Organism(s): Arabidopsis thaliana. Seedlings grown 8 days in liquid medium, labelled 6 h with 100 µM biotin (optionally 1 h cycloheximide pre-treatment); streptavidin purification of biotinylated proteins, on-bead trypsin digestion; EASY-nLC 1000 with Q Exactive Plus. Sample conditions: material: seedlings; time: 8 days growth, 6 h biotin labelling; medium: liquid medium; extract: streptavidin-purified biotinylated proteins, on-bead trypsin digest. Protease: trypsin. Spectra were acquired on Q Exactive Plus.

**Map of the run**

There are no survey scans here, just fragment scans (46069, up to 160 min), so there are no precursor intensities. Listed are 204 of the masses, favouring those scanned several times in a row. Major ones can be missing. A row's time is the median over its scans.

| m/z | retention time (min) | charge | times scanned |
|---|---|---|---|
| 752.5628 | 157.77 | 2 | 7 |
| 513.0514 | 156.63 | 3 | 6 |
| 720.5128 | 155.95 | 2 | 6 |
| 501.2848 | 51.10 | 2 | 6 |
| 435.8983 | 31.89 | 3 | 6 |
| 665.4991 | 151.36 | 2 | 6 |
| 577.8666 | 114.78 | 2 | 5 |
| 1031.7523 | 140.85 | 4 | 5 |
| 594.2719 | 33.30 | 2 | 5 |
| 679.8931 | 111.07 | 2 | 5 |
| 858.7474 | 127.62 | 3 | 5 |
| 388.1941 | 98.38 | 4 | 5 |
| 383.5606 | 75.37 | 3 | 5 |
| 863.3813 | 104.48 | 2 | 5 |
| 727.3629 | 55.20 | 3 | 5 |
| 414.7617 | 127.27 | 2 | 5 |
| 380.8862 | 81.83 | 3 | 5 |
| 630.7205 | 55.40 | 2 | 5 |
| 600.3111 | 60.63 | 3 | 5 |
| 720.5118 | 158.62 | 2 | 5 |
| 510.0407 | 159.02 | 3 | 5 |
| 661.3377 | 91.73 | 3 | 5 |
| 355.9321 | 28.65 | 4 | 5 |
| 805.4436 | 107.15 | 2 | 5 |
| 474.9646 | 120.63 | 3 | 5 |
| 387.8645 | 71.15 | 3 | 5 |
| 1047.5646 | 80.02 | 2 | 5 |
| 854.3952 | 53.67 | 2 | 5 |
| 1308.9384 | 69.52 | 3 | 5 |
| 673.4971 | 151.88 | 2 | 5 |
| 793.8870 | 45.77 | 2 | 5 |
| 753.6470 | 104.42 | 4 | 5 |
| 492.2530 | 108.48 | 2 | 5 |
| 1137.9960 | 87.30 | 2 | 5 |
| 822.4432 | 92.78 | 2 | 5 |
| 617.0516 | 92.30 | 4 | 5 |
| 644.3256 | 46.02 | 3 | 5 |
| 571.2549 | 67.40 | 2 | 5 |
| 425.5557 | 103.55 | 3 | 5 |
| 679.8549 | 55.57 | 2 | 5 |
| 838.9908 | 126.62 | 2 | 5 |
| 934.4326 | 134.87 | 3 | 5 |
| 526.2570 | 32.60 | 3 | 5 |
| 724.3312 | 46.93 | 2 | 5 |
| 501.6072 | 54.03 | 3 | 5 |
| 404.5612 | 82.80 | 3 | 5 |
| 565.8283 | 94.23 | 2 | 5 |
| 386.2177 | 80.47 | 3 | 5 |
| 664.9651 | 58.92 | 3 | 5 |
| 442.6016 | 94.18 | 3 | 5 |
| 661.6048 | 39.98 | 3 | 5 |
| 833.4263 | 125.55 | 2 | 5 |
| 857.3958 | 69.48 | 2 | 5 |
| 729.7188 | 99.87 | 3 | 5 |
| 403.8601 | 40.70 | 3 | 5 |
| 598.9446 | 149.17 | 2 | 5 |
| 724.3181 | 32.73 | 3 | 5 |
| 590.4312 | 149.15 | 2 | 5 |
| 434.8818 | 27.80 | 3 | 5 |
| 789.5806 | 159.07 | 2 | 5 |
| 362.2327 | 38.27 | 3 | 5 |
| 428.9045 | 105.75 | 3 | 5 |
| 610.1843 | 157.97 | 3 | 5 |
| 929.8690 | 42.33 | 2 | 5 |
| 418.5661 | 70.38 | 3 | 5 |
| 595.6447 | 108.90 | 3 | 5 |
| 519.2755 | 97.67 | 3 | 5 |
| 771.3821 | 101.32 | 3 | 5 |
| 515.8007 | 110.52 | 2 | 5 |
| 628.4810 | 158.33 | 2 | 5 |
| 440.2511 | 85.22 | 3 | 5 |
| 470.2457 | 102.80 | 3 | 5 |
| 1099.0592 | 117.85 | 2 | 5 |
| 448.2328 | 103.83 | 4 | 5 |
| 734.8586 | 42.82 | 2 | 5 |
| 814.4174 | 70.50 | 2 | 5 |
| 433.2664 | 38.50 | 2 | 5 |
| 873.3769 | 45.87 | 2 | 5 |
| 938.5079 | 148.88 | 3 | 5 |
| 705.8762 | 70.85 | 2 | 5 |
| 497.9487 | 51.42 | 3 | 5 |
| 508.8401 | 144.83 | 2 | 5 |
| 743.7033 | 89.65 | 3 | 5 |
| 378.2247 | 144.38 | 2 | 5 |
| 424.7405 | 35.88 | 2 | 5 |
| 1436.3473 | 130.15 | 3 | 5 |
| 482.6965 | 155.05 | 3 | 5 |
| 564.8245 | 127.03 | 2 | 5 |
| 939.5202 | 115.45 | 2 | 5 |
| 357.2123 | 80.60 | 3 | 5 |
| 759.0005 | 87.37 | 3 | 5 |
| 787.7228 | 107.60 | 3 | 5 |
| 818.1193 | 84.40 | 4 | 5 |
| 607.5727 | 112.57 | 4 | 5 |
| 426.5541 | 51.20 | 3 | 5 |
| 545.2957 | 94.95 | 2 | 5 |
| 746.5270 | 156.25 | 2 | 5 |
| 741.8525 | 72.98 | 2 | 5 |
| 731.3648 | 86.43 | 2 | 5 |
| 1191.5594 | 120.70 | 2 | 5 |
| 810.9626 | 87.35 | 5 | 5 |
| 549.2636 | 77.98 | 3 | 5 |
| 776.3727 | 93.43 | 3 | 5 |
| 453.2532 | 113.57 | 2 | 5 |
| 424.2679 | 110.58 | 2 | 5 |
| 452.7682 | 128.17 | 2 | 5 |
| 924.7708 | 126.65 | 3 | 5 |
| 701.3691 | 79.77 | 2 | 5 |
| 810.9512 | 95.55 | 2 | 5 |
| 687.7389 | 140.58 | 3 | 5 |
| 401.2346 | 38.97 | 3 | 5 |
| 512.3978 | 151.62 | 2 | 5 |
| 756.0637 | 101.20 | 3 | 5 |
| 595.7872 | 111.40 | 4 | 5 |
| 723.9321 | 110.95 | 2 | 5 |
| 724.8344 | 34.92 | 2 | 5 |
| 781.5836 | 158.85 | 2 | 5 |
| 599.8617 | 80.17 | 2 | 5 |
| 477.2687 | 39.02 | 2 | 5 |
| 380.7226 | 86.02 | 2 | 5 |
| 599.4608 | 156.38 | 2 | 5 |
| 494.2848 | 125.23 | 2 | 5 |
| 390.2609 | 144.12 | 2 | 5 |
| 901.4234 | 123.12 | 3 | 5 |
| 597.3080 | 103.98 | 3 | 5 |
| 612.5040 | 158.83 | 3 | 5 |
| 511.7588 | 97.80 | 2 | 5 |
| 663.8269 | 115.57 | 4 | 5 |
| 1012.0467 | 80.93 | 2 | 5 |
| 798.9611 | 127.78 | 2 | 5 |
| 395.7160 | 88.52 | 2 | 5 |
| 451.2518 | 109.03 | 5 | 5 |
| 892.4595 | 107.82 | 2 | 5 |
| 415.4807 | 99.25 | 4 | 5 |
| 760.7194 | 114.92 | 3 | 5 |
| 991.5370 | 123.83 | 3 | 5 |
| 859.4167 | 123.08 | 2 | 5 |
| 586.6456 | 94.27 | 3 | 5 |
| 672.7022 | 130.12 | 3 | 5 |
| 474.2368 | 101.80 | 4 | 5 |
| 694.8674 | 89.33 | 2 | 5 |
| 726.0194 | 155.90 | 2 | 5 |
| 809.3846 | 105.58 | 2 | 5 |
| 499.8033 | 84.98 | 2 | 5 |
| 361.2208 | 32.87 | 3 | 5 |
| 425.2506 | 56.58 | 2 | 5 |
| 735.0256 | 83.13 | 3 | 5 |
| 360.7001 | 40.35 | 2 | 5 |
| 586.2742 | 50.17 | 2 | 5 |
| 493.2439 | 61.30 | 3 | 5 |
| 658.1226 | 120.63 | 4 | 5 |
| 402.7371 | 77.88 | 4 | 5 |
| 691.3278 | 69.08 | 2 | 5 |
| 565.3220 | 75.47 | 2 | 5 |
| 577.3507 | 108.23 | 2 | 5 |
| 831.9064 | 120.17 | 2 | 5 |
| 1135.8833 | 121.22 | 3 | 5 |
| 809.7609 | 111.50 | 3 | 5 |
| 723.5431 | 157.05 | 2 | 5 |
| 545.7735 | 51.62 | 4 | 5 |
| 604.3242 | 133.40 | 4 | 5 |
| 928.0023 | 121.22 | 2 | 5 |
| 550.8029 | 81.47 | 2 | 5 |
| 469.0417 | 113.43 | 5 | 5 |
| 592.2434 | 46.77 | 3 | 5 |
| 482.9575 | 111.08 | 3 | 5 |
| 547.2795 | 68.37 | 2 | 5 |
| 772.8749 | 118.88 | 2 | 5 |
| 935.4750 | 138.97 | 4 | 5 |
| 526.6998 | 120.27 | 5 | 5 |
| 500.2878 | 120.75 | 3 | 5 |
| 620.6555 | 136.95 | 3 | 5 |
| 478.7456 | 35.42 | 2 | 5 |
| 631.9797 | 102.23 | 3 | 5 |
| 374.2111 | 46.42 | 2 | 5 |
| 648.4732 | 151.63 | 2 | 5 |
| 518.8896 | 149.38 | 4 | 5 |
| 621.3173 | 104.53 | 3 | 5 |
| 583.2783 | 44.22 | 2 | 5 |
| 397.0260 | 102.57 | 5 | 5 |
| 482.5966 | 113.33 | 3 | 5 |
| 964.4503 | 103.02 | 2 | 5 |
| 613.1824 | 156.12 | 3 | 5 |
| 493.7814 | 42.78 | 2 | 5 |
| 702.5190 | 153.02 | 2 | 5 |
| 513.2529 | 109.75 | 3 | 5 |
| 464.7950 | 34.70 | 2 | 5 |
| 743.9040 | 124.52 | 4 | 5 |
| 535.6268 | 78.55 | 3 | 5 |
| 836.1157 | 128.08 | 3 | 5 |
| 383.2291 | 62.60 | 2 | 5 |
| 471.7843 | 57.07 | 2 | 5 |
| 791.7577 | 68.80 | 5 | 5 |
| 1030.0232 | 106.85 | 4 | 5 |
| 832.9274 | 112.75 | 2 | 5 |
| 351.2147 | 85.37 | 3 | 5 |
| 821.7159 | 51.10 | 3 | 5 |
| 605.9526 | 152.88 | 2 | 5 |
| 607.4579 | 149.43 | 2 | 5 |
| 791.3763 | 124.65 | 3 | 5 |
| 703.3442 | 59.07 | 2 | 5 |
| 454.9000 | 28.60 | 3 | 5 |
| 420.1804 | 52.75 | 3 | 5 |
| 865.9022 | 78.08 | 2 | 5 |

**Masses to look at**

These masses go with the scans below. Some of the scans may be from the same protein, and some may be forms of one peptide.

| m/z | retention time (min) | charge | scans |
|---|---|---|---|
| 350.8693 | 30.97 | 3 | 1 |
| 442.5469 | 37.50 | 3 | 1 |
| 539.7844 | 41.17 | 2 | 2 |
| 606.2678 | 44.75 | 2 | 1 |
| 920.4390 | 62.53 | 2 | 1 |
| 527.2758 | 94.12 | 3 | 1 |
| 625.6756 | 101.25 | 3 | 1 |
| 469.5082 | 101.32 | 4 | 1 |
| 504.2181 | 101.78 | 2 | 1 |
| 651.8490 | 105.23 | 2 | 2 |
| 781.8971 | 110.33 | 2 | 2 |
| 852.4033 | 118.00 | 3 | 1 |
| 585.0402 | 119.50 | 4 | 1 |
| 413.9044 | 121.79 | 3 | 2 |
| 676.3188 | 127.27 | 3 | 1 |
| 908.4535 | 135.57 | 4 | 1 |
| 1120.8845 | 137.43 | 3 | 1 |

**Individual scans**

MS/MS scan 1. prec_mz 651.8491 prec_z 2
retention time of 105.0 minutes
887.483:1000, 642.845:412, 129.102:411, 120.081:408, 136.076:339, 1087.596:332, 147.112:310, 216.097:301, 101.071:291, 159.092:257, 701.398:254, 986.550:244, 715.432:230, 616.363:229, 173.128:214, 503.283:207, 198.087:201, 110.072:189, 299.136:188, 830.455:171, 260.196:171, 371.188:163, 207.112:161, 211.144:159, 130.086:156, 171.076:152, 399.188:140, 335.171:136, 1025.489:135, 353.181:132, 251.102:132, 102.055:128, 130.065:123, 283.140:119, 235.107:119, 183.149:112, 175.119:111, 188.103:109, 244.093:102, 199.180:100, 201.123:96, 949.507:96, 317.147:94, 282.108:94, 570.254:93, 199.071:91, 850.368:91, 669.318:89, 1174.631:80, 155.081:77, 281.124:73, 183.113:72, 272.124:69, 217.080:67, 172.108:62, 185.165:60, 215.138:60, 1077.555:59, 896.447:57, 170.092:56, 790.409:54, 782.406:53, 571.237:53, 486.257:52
Leading candidate: QSTVGDVINELK
Match probability: 0.99
Protein: Ubiquitin C-terminal hydrolase 12 (UBP12, Q9FPT1) (or a close relative)
Matched peaks:
887.48 → y_8+
642.85 → prec-H2O++
129.10 → y_1-H2O+
1087.60 → y_10+
147.11 → y_1+
216.10 → b_2+
101.07 → a_1+
986.55 → y_9+
715.43 → y_6+
616.36 → y_5+
173.13 → int. TV-CO
503.28 → y_4+
198.09 → b_2-H2O+
299.14 → b_3-H2O+
830.46 → y_7+
260.20 → y_2+
130.09 → y_1-NH3+
399.19 → b_4-NH3+
1025.49 → b_10-H2O+
102.06 → E immonium
188.10 → a_2+
244.09 → int. NE
201.12 → int. TV
317.15 → b_3+
570.25 → b_6-H2O+
199.07 → b_2-NH3+
669.32 → b_7-H2O+
1174.63 → y_11+
183.11 → int. TV-H2O
272.12 → int. VGD
896.45 → b_9-H2O+
782.41 → b_8-H2O+
571.24 → b_6-NH3+
486.26 → y_4-NH3+

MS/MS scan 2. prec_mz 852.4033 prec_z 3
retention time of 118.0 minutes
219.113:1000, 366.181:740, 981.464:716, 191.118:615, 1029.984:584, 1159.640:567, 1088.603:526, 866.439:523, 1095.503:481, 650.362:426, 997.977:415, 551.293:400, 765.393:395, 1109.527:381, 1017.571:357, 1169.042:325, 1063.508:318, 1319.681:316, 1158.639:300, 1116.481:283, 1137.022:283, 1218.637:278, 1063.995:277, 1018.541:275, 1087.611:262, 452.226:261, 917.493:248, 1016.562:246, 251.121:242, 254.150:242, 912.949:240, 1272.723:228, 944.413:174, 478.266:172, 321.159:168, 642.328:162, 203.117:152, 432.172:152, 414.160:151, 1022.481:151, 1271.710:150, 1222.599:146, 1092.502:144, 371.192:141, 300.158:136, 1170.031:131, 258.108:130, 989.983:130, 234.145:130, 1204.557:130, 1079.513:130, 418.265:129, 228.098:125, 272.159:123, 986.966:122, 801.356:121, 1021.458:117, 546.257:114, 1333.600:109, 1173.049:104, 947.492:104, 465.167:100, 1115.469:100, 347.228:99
Leading candidate: FAFMSM[+15.9949]GRPEYLQDTDVVYNR
Match probability: 0.90
Protein: Ubiquitin C-terminal hydrolase 12 (UBP12, Q9FPT1)
Matched peaks:
219.11 → b_2+
366.18 → b_3+
981.46 → y_8+
191.12 → a_2+
1029.98 → y_17++
866.44 → y_7+
1095.50 → y_18++
650.36 → y_5+
997.98 → y_17-CH4SO++
551.29 → y_4+
765.39 → y_6+
1109.53 → y_9+
1169.04 → y_19++
1063.51 → y_18-CH4SO++
452.23 → y_3+
912.95 → y_15++
944.41 → b_8+
1222.60 → y_10+
1092.50 → y_9-NH3+
1204.56 → y_20++
546.26 → y_9-H2O++

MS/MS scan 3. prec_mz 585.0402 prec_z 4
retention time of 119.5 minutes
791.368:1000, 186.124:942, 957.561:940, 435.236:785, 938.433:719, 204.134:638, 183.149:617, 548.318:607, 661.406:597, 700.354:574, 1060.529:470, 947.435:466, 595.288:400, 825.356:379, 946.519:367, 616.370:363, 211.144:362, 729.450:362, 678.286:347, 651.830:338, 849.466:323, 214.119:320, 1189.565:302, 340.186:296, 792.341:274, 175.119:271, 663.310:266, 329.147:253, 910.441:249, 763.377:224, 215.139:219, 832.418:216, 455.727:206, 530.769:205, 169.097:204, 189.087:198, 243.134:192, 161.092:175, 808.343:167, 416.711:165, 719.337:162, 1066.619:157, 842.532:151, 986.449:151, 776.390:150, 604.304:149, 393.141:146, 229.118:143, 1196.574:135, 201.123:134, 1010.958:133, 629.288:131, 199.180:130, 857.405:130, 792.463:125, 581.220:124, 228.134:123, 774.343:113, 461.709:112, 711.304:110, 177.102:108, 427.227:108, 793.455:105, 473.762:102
Leading candidate: INDRYEFPLELDLDREDGK
Match probability: 0.99
Protein: Ubiquitin C-terminal hydrolase 12 (UBP12, Q9FPT1)
Matched peaks:
791.37 → b_6+
186.12 → y_2-H2O+
938.43 → b_7+
204.13 → y_2+
700.35 → y_12++
1060.53 → y_9+
947.44 → y_8+
595.29 → y_10++
651.83 → y_11++
1189.57 → y_10+
340.19 → int. PLE
910.44 → a_7+
763.38 → a_6+
832.42 → y_7+
530.77 → y_9++
416.71 → y_7++
719.34 → y_6+
604.30 → y_5+
228.13 → b_2+
774.34 → b_6-NH3+

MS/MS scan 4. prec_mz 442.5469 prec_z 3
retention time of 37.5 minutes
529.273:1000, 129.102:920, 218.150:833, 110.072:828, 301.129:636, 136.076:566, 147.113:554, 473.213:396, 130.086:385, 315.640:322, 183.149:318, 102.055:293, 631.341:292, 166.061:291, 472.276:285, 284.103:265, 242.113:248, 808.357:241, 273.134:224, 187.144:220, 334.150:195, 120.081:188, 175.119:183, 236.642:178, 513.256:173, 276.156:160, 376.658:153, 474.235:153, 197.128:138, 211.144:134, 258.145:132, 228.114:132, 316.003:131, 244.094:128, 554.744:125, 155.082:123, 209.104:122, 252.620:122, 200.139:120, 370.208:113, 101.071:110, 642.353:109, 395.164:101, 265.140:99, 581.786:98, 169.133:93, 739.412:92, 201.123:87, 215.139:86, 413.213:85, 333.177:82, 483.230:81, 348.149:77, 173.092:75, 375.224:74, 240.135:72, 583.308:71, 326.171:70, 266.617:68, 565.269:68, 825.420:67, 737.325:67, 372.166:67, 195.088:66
Leading candidate: YHAEGHGLQDAK
Match probability: 0.99
Protein: Ubiquitin C-terminal hydrolase 12 (UBP12, Q9FPT1)
Matched peaks:
129.10 → y_1-H2O+
218.15 → y_2+
110.07 → H immonium
301.13 → b_2+
136.08 → Y immonium
147.11 → y_1+
130.09 → y_1-NH3+
102.06 → E immonium
631.34 → y_6+
273.13 → a_2+
513.26 → y_10++
376.66 → b_7++
554.74 → b_10++
200.14 → y_2-H2O+
101.07 → Q immonium
395.16 → int. HAEG
581.79 → y_11++
201.12 → y_2-NH3+
413.21 → y_8++
333.18 → y_3+
348.15 → b_6++
825.42 → y_8+
372.17 → b_3+

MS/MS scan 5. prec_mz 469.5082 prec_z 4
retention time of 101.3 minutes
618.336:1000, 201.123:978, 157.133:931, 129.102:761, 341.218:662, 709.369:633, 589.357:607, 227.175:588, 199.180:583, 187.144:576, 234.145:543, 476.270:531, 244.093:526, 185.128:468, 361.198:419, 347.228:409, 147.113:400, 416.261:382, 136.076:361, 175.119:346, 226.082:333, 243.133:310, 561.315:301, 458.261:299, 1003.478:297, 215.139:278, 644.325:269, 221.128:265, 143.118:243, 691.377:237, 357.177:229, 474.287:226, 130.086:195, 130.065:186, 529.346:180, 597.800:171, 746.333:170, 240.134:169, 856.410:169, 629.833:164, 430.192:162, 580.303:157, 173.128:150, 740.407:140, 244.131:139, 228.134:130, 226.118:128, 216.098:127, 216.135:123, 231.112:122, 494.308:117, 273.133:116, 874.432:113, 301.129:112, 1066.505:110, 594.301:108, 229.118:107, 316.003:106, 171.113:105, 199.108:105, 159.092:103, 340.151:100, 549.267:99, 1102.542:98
Leading candidate: ALEKPKEDEFVLELSK
Match probability: 0.90
Protein: Ubiquitin C-terminal hydrolase 12 (UBP12, Q9FPT1)
Matched peaks:
157.13 → a_2+
129.10 → y_1-H2O+
589.36 → y_5+
234.15 → y_2+
476.27 → y_4+
185.13 → b_2+
347.23 → y_3+
147.11 → y_1+
458.26 → y_4-H2O+
691.38 → b_12-H2O++
130.09 → y_1-NH3+
746.33 → int. PKEDEF
216.14 → y_2-H2O+
594.30 → b_10++

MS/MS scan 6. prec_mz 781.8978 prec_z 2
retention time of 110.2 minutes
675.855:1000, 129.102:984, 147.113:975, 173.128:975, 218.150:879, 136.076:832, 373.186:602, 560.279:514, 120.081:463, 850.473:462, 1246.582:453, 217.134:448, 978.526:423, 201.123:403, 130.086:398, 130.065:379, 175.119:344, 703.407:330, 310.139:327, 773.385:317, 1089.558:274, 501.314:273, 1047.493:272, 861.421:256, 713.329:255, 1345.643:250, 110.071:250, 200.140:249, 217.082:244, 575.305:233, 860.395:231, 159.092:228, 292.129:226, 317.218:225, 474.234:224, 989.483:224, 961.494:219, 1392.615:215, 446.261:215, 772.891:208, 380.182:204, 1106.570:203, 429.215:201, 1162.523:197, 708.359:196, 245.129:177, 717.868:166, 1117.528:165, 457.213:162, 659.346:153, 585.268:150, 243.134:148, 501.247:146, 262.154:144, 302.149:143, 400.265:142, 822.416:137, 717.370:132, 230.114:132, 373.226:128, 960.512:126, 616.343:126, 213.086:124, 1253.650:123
Leading candidate: [-17.0265]-QTPFQQFKEEVAK
Match probability: 0.99
Protein: Ubiquitin C-terminal hydrolase 12 (UBP12, Q9FPT1) (or a close relative)
Matched peaks:
675.86 → y_11++
129.10 → y_1-H2O+
147.11 → y_1+
218.15 → y_2+
373.19 → int. PFQ
120.08 → F immonium
850.47 → y_7+
1246.58 → b_10+
217.13 → int. PF-CO
978.53 → y_8+
201.12 → y_2-NH3+
130.09 → y_1-NH3+
703.41 → y_6+
310.14 → b_3+
773.39 → prec-NH3++
1089.56 → y_9-NH3+
713.33 → b_6+
1345.64 → b_11+
200.14 → y_2-H2O+
575.31 → y_5+
860.40 → b_7+
292.13 → b_3-H2O+
317.22 → y_3+
474.23 → int. TPFQ
961.49 → y_8-NH3+
446.26 → y_4+
772.89 → prec-H2O++
1106.57 → y_9+
429.22 → a_4+
245.13 → int. PF
717.87 → y_12-NH3++
1117.53 → b_9+
457.21 → b_4+
585.27 → b_5+
501.25 → int. PFQQ
717.37 → y_12-H2O++
960.51 → y_8-H2O+
213.09 → b_2+
1253.65 → y_10+
Another precursor seems to contribute: SLSELEM[+15.9949]FTEDGENMDTPKR/3 at m/z 782.35, with y_1+ 175.12, y_3+ 400.27, y_4+ 501.31, y_5+ 616.34, y_7+ 861.42, y_9+ 1047.49, y_10+ 1162.52, y_12+ 1392.62

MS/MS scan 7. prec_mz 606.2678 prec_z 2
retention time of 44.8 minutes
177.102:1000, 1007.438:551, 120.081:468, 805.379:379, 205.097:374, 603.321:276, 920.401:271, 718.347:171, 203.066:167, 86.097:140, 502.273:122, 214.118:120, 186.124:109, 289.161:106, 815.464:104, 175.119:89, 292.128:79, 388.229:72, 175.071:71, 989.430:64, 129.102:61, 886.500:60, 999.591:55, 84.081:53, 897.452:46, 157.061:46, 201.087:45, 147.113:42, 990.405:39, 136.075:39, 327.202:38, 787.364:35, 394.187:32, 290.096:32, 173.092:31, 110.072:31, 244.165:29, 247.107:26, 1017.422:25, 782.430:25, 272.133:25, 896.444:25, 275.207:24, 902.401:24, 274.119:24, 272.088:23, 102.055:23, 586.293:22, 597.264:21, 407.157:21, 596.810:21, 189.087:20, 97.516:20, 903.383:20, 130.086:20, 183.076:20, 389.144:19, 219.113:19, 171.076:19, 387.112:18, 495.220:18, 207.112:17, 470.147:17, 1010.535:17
Leading candidate: GFSDSDTNVNR
Match probability: 0.99
Protein: PB1 domain-containing protein (AN1_LOCUS7164, A0A654EQW2)
Matched peaks:
177.10 → a_2+
1007.44 → y_9+
120.08 → F immonium
805.38 → y_7+
205.10 → b_2+
603.32 → y_5+
920.40 → y_8+
718.35 → y_6+
203.07 → int. SD
502.27 → y_4+
214.12 → int. NV
186.12 → int. NV-CO
289.16 → y_2+
175.12 → y_1+
292.13 → b_3+
388.23 → y_3+
175.07 → int. SD-CO
989.43 → y_9-H2O+
990.41 → y_9-NH3+
787.36 → y_7-H2O+
394.19 → y_7-H2O++
290.10 → int. SDS
272.13 → y_2-NH3+
902.40 → y_8-H2O+
274.12 → b_3-H2O+
272.09 → int. SDS-H2O
586.29 → y_5-NH3+
597.26 → prec-H2O++
407.16 → b_4+
903.38 → y_8-NH3+
389.14 → b_4-H2O+
495.22 → y_9-H2O++

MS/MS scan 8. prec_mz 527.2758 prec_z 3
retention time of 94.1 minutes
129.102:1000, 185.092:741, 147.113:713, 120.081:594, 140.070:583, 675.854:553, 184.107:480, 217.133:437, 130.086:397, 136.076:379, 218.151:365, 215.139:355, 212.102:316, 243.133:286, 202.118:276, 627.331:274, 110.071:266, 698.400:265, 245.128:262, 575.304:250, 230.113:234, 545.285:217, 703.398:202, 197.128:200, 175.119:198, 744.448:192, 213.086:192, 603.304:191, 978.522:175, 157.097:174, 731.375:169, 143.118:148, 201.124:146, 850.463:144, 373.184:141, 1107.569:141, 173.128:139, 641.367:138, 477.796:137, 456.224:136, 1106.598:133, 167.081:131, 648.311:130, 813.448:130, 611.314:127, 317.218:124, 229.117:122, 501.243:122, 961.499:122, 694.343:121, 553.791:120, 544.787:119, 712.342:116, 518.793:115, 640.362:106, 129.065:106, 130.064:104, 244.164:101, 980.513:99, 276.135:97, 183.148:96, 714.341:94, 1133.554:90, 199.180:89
Compared with scan 6, the neutral mass is about 17.02 Da heavier. The peaks in common include scan 6's y_1+, y_2+, y_3+, y_5+, y_6+, y_7+, y_8+ and y_11++. Shifted by that mass: scan 6's b_2+ to 230.11.
Leading candidate: QTPFQQFKEEVAK
Match probability: 0.99
Protein: Ubiquitin C-terminal hydrolase 12 (UBP12, Q9FPT1) (or a close relative)
Matched peaks:
129.10 → y_1-H2O+
147.11 → y_1+
120.08 → F immonium
675.85 → y_11++
130.09 → y_1-NH3+
218.15 → y_2+
212.10 → b_2-H2O+
202.12 → a_2+
627.33 → y_10++
575.30 → y_5+
230.11 → b_2+
545.29 → y_9-NH3++
703.40 → y_6+
213.09 → b_2-NH3+
978.52 → y_8+
201.12 → y_2-NH3+
850.46 → y_7+
373.18 → int. PFQ
456.22 → b_4-H2O+
1106.60 → y_9+
648.31 → int. PFQQF
317.22 → y_3+
501.24 → int. PFQQ
961.50 → y_8-NH3+
553.79 → y_9++
544.79 → y_9-H2O++
712.34 → b_6-H2O+

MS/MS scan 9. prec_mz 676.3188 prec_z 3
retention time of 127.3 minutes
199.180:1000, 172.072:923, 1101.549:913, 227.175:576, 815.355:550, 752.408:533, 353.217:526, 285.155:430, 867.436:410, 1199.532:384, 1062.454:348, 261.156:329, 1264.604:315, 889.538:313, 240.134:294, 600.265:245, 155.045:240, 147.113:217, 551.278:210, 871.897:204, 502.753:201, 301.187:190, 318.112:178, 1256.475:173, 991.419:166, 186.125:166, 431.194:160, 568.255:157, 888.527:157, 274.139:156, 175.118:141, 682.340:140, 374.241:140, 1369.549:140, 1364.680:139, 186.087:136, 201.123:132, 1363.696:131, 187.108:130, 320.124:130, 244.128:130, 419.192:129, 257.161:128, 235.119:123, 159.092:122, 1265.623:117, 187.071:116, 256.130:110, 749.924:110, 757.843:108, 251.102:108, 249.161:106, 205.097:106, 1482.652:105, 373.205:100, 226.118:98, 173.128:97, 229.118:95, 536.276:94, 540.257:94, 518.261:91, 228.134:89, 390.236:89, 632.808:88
Leading candidate: GNLIDAMLHADEEEDINK
Match probability: 0.99
Protein: Probable serine/threonine protein phosphatase 2A regulatory subunit B''gamma (B''GAMMA, Q8VZQ4) (or a close relative)
Matched peaks:
172.07 → b_2+
815.36 → y_14++
285.16 → b_3+
1062.45 → y_9+
261.16 → y_2+
600.27 → y_10++
155.05 → b_2-NH3+
147.11 → y_1+
871.90 → y_15++
318.11 → int. DAM
991.42 → y_8+
431.19 → int. IDAM
374.24 → y_3+
244.13 → y_2-NH3+
257.16 → a_3+
757.84 → y_13++

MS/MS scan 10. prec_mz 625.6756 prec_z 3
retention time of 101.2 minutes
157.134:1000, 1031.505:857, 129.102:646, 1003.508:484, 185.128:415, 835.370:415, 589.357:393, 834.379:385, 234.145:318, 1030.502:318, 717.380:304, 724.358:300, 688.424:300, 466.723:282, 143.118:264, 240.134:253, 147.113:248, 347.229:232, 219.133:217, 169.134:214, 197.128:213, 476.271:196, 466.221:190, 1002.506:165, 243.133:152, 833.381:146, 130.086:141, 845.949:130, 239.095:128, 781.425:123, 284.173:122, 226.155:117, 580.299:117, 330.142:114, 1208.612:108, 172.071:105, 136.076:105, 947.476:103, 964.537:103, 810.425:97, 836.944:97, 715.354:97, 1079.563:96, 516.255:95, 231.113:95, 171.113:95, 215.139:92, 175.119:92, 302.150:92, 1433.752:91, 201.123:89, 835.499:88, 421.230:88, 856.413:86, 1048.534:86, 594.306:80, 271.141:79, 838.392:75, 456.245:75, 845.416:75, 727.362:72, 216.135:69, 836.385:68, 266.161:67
Same neutral mass as scan 5, at another charge and at about the same time. Recurring here: that scan's b_2+, b_10++, y_1+, y_2+, y_3+, y_4+ and y_5+.
Leading candidate: ALEKPKEDEFVLELSK
Match probability: 0.99
Protein: Ubiquitin C-terminal hydrolase 12 (UBP12, Q9FPT1)
Matched peaks:
157.13 → a_2+
129.10 → y_1-H2O+
185.13 → b_2+
589.36 → y_5+
234.15 → y_2+
717.38 → y_12++
688.42 → y_6+
147.11 → y_1+
347.23 → y_3+
476.27 → y_4+
130.09 → y_1-NH3+
845.95 → y_14++
781.43 → y_13++
1208.61 → y_10+
964.54 → y_8+
836.94 → y_14-H2O++
1079.56 → y_9+
1433.75 → y_12+
835.50 → y_7+
594.31 → b_10++
456.25 → b_8++
216.14 → y_2-H2O+

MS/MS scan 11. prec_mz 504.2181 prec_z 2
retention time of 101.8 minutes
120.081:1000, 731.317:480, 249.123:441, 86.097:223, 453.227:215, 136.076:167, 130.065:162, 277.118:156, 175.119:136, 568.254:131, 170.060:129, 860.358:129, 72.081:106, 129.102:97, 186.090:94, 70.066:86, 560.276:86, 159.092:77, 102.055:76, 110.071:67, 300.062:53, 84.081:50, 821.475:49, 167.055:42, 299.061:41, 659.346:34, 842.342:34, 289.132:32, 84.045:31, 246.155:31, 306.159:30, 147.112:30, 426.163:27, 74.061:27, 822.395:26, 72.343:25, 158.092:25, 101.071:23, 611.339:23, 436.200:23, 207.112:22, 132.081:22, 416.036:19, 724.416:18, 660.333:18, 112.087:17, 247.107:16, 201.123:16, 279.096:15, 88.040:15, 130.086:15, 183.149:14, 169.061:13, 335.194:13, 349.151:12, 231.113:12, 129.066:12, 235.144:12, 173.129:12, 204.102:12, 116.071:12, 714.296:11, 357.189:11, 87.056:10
Leading candidate: FEYDFMR
Match probability: 0.99
Protein: Ubiquitin C-terminal hydrolase 12 (UBP12, Q9FPT1) (or a close relative)
Matched peaks:
120.08 → F immonium
731.32 → y_5+
249.12 → a_2+
453.23 → y_3+
136.08 → Y immonium
277.12 → b_2+
175.12 → y_1+
568.25 → y_4+
860.36 → y_6+
102.06 → E immonium
842.34 → y_6-H2O+
289.13 → y_2-NH3+
84.05 → E-H2O immonium
306.16 → y_2+
426.16 → int. YDF
158.09 → y_1-NH3+
436.20 → y_3-NH3+
112.09 → R-NH3 immonium
279.10 → int. YD
88.04 → D immonium
714.30 → y_5-NH3+

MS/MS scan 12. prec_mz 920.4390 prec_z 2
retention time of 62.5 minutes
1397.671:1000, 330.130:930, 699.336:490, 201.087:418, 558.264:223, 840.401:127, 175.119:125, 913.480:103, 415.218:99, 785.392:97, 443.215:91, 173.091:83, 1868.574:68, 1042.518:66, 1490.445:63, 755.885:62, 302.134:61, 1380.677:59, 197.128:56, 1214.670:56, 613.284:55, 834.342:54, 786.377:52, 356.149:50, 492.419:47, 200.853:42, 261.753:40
Leading candidate: AEEIPEEEKNIGPNDR
Match probability: 0.99
Protein: Ubiquitin C-terminal hydrolase 12 (UBP12, Q9FPT1) (or a close relative)
Matched peaks:
1397.67 → y_12+
330.13 → b_3+
699.34 → y_12++
201.09 → b_2+
558.26 → y_5+
175.12 → y_1+
913.48 → y_8+
415.22 → a_4+
785.39 → y_7+
443.22 → b_4+
173.09 → a_2+
1042.52 → y_9+
755.89 → y_13++
302.13 → a_3+
613.28 → int. PEEEK

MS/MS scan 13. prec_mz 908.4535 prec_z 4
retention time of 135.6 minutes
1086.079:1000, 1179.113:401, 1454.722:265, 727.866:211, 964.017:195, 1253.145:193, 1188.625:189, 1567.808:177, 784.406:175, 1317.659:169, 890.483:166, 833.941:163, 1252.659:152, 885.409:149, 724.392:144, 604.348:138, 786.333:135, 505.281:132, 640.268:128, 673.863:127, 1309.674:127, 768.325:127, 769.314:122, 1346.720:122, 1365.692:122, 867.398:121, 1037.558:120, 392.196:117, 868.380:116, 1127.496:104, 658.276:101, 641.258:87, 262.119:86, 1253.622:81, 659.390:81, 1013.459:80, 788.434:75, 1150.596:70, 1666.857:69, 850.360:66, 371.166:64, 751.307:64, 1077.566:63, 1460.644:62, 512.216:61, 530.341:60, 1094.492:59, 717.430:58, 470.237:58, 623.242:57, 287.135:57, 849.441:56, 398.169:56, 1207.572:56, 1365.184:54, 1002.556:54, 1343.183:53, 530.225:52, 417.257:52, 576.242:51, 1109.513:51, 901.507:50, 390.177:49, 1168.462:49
Leading candidate: ETGQNQQVQNFGEPFFLVIHEGETLEEIKNR
Match probability: 0.99
Protein: Ubiquitin C-terminal hydrolase 12 (UBP12, Q9FPT1)
Matched peaks:
1086.08 → y_18++
1179.11 → y_20++
1454.72 → y_12+
727.87 → y_12++
964.02 → y_16++
1188.63 → y_10+
1567.81 → y_13+
784.41 → y_13++
1317.66 → y_11+
890.48 → y_15++
833.94 → y_14++
1252.66 → y_21++
885.41 → b_8+
724.39 → y_18+++
604.35 → int. PFFLV
786.33 → b_7+
505.28 → int. PFFL
640.27 → b_6-H2O+
1309.67 → y_22++
768.33 → b_7-H2O+
769.31 → b_7-NH3+
1365.69 → y_23-NH3++ M+1
867.40 → b_8-H2O+
1037.56 → y_17++
392.20 → int. PFF
868.38 → b_8-NH3+
1127.50 → b_10+
658.28 → b_6+
641.26 → b_6-NH3+
262.12 → int. NF
659.39 → y_5+
1013.46 → b_9+
788.43 → y_6+
1150.60 → y_19++
1666.86 → y_14+
371.17 → int. QNQ
1077.57 → y_18-NH3++
1460.64 → b_13+
512.22 → b_5-H2O+
530.34 → y_4+
717.43 → int. PFFLVI
470.24 → int. NQQV
287.14 → int. TGQ
398.17 → b_4-H2O+
1365.18 → y_23-NH3++
1002.56 → y_8+
530.23 → b_5+
417.26 → y_3+
1109.51 → b_10-H2O+
901.51 → y_7+
390.18 → int. QNF

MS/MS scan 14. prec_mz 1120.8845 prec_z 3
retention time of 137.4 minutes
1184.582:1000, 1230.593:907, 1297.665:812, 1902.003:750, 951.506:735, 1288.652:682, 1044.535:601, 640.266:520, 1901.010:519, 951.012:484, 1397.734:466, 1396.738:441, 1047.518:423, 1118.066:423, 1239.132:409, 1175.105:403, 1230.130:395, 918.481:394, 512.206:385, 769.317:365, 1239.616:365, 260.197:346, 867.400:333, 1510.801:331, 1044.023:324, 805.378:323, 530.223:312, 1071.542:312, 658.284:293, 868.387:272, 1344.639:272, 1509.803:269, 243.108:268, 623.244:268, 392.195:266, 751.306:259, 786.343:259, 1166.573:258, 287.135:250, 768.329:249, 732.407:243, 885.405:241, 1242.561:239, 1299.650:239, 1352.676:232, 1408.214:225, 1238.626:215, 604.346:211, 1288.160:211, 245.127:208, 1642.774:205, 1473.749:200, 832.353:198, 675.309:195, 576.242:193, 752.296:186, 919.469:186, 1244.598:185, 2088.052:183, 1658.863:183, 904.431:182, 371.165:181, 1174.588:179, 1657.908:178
Compared with scan 13, this peptide measures about 270.15 Da lighter. The peaks in common include scan 13's b_5+, b_6+, b_7+ and b_8+. Moved by the same mass: scan 13's y_8+ to 732.41 (y_6+ here), y_10+ to 918.48 (y_8+ here), y_11+ to 1047.52 (y_9+ here), y_12+ to 1184.58 (y_10+ here), y_13+ to 1297.67 (y_11+ here).
Leading candidate: ETGQNQQVQNFGEPFFLVIHEGETLEEIK
Match probability: 0.99
Protein: Ubiquitin C-terminal hydrolase 12 (UBP12, Q9FPT1)
Matched peaks:
1184.58 → y_10+
1297.67 → y_11+
1902.00 → y_16+ M+1
951.51 → y_16++ M+1
640.27 → b_6-H2O+
1901.01 → y_16+
951.01 → y_16++
1397.73 → y_12+ M+1
1396.74 → y_12+
1047.52 → y_9+
1239.13 → y_21++ M+1
1230.13 → y_21-NH3++
918.48 → y_8+
512.21 → b_5-H2O+
769.32 → b_7-NH3+
260.20 → y_2+
867.40 → b_8-H2O+
1510.80 → y_13+ M+1
1044.02 → y_18++
530.22 → b_5+
658.28 → b_6+
868.39 → b_8-NH3+
1509.80 → y_13+
243.11 → int. QN
392.20 → int. PFF
786.34 → b_7+
1166.57 → y_10-H2O+
287.14 → int. TGQ
768.33 → b_7-H2O+
732.41 → y_6+
885.41 → b_8+
1238.63 → y_21++
1288.16 → y_22++
245.13 → int. PF
371.17 → int. QNQ
1174.59 → y_20++

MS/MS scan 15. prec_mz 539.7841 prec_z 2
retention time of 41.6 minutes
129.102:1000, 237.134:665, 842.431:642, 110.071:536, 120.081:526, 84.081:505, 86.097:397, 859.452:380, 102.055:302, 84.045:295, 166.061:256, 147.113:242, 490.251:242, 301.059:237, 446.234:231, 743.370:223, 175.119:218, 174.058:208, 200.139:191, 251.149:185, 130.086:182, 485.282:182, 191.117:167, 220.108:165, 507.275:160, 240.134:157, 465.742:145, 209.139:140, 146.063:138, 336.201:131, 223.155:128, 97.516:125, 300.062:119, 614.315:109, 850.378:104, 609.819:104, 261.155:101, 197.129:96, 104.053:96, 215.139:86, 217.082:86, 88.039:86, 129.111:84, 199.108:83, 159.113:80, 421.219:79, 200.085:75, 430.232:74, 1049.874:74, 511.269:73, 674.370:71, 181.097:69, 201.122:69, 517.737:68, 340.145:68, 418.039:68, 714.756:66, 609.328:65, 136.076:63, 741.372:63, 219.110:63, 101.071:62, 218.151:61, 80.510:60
Leading candidate: VHVEEPGGVR
Match probability: 0.99
Protein: PB1 domain-containing protein (AN1_LOCUS7164, A0A654EQW2)
Matched peaks:
237.13 → b_2+
842.43 → y_8+
110.07 → H immonium
102.06 → E immonium
84.05 → E-H2O immonium
490.25 → y_9++
743.37 → y_7+
175.12 → y_1+
485.28 → y_5+
209.14 → a_2+
336.20 → b_3+
614.32 → y_6+

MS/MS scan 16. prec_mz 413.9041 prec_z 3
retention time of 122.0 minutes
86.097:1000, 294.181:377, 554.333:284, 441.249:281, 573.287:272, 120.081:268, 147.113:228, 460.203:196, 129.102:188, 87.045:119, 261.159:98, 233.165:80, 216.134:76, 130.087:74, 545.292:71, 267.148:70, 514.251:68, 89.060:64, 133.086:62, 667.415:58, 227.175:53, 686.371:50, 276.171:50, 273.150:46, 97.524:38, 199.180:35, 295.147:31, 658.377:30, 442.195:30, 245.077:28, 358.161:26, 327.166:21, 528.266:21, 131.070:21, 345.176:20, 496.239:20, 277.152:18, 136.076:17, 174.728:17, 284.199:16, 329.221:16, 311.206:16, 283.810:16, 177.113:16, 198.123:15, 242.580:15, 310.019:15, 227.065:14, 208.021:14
Leading candidate: SKEDILLFFK
Match probability: 0.99
Protein: Ubiquitin C-terminal hydrolase 12 (UBP12, Q9FPT1)
Matched peaks:
86.10 → L/I immonium
294.18 → y_2+
554.33 → y_4+
441.25 → y_3+
573.29 → b_5+
120.08 → F immonium
147.11 → y_1+
460.20 → b_4+
129.10 → y_1-H2O+
261.16 → int. LF
233.17 → int. LF-CO
216.13 → b_2+
130.09 → y_1-NH3+
545.29 → a_5+
667.42 → y_5+
227.18 → int. IL
686.37 → b_6+
276.17 → y_2-H2O+
199.18 → int. IL-CO
658.38 → a_6+
442.20 → b_4-H2O+
245.08 → int. ED
358.16 → int. EDI
327.17 → b_3-H2O+
345.18 → b_3+
277.15 → y_2-NH3+
198.12 → b_2-H2O+
227.07 → int. ED-H2O

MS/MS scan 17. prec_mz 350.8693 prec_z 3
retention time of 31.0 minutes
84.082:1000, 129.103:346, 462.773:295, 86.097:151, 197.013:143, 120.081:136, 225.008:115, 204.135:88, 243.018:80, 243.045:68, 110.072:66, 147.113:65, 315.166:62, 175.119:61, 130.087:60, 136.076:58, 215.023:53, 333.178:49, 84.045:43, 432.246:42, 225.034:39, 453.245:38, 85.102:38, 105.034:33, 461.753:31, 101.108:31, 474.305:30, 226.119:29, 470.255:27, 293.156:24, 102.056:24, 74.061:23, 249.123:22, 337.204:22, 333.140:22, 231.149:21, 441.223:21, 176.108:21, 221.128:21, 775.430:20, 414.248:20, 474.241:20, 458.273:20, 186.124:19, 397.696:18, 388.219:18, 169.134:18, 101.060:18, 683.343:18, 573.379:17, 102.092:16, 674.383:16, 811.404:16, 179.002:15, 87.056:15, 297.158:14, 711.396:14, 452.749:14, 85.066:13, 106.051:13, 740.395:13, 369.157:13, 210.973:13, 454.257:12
Leading candidate: KFTNKVEGK
Match probability: 0.99
Protein: Probable serine/threonine protein phosphatase 2A regulatory subunit B''gamma (B''GAMMA, Q8VZQ4)
Matched peaks:
84.08 → K-NH3 immonium
129.10 → y_1-H2O+
120.08 → F immonium
204.14 → y_2+
147.11 → y_1+
315.17 → y_3-H2O+
130.09 → y_1-NH3+
333.18 → y_3+
84.05 → E-H2O immonium
432.25 → y_4+
453.25 → y_8-NH3++
461.75 → y_8++
101.11 → a_1+
102.06 → E immonium
74.06 → y_1++
775.43 → y_7+
474.24 → b_4-NH3+
186.12 → y_2-H2O+
388.22 → y_7++
674.38 → y_6+
87.06 → N immonium
452.75 → b_8++

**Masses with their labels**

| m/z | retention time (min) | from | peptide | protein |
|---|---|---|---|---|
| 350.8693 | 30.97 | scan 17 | KFTNKVEGK | B''GAMMA |
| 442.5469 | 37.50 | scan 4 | YHAEGHGLQDAK | UBP12 |
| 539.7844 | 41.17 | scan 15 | VHVEEPGGVR | PB1 domain-containing protein (A0A654EQW2) |
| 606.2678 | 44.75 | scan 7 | GFSDSDTNVNR | PB1 domain-containing protein (A0A654EQW2) |
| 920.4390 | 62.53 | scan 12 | AEEIPEEEKNIGPNDR | UBP12 (or a close relative) |
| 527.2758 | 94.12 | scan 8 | QTPFQQFKEEVAK | UBP12 (or a close relative) |
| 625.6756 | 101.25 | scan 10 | ALEKPKEDEFVLELSK | UBP12 |
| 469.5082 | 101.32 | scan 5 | ALEKPKEDEFVLELSK | UBP12 |
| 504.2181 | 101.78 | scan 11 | FEYDFMR | UBP12 (or a close relative) |
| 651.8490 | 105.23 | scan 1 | QSTVGDVINELK | UBP12 (or a close relative) |
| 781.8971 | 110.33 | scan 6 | [-17.0265]-QTPFQQFKEEVAK | UBP12 (or a close relative) |
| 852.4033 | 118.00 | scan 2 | FAFMSM[+15.9949]GRPEYLQDTDVVYNR | UBP12 |
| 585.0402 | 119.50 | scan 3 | INDRYEFPLELDLDREDGK | UBP12 |
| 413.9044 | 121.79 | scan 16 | SKEDILLFFK | UBP12 |
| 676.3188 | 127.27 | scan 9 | GNLIDAMLHADEEEDINK | B''GAMMA (or a close relative) |
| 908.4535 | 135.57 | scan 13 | ETGQNQQVQNFGEPFFLVIHEGETLEEIKNR | UBP12 |
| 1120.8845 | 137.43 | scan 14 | ETGQNQQVQNFGEPFFLVIHEGETLEEIK | UBP12 |

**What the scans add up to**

- Scans 1, 2, 3, 4, 5, 6, 8, 10, 11, 12, 13, 14 and 16: 11 peptides of Ubiquitin C-terminal hydrolase 12 (UBP12, Q9FPT1). These scans cover residues 365-376, 395-401, 407-425, 604-616, 688-697, 808-823, 925-936, 980-995, 1005-1035 and 1052-1072 of its 1116 residues. 4 of the peptides could also come from a close relative.
- Scans 7 and 15: 2 peptides of PB1 domain-containing protein (AN1_LOCUS7164, A0A654EQW2). These scans cover residues 216-226 and 308-317 of its 720 residues.
- Scans 9 and 17: 2 peptides of Probable serine/threonine protein phosphatase 2A regulatory subunit B''gamma (B''GAMMA, Q8VZQ4). These scans cover residues 289-306 and 362-370 of its 536 residues. 1 of the peptides could also come from a close relative.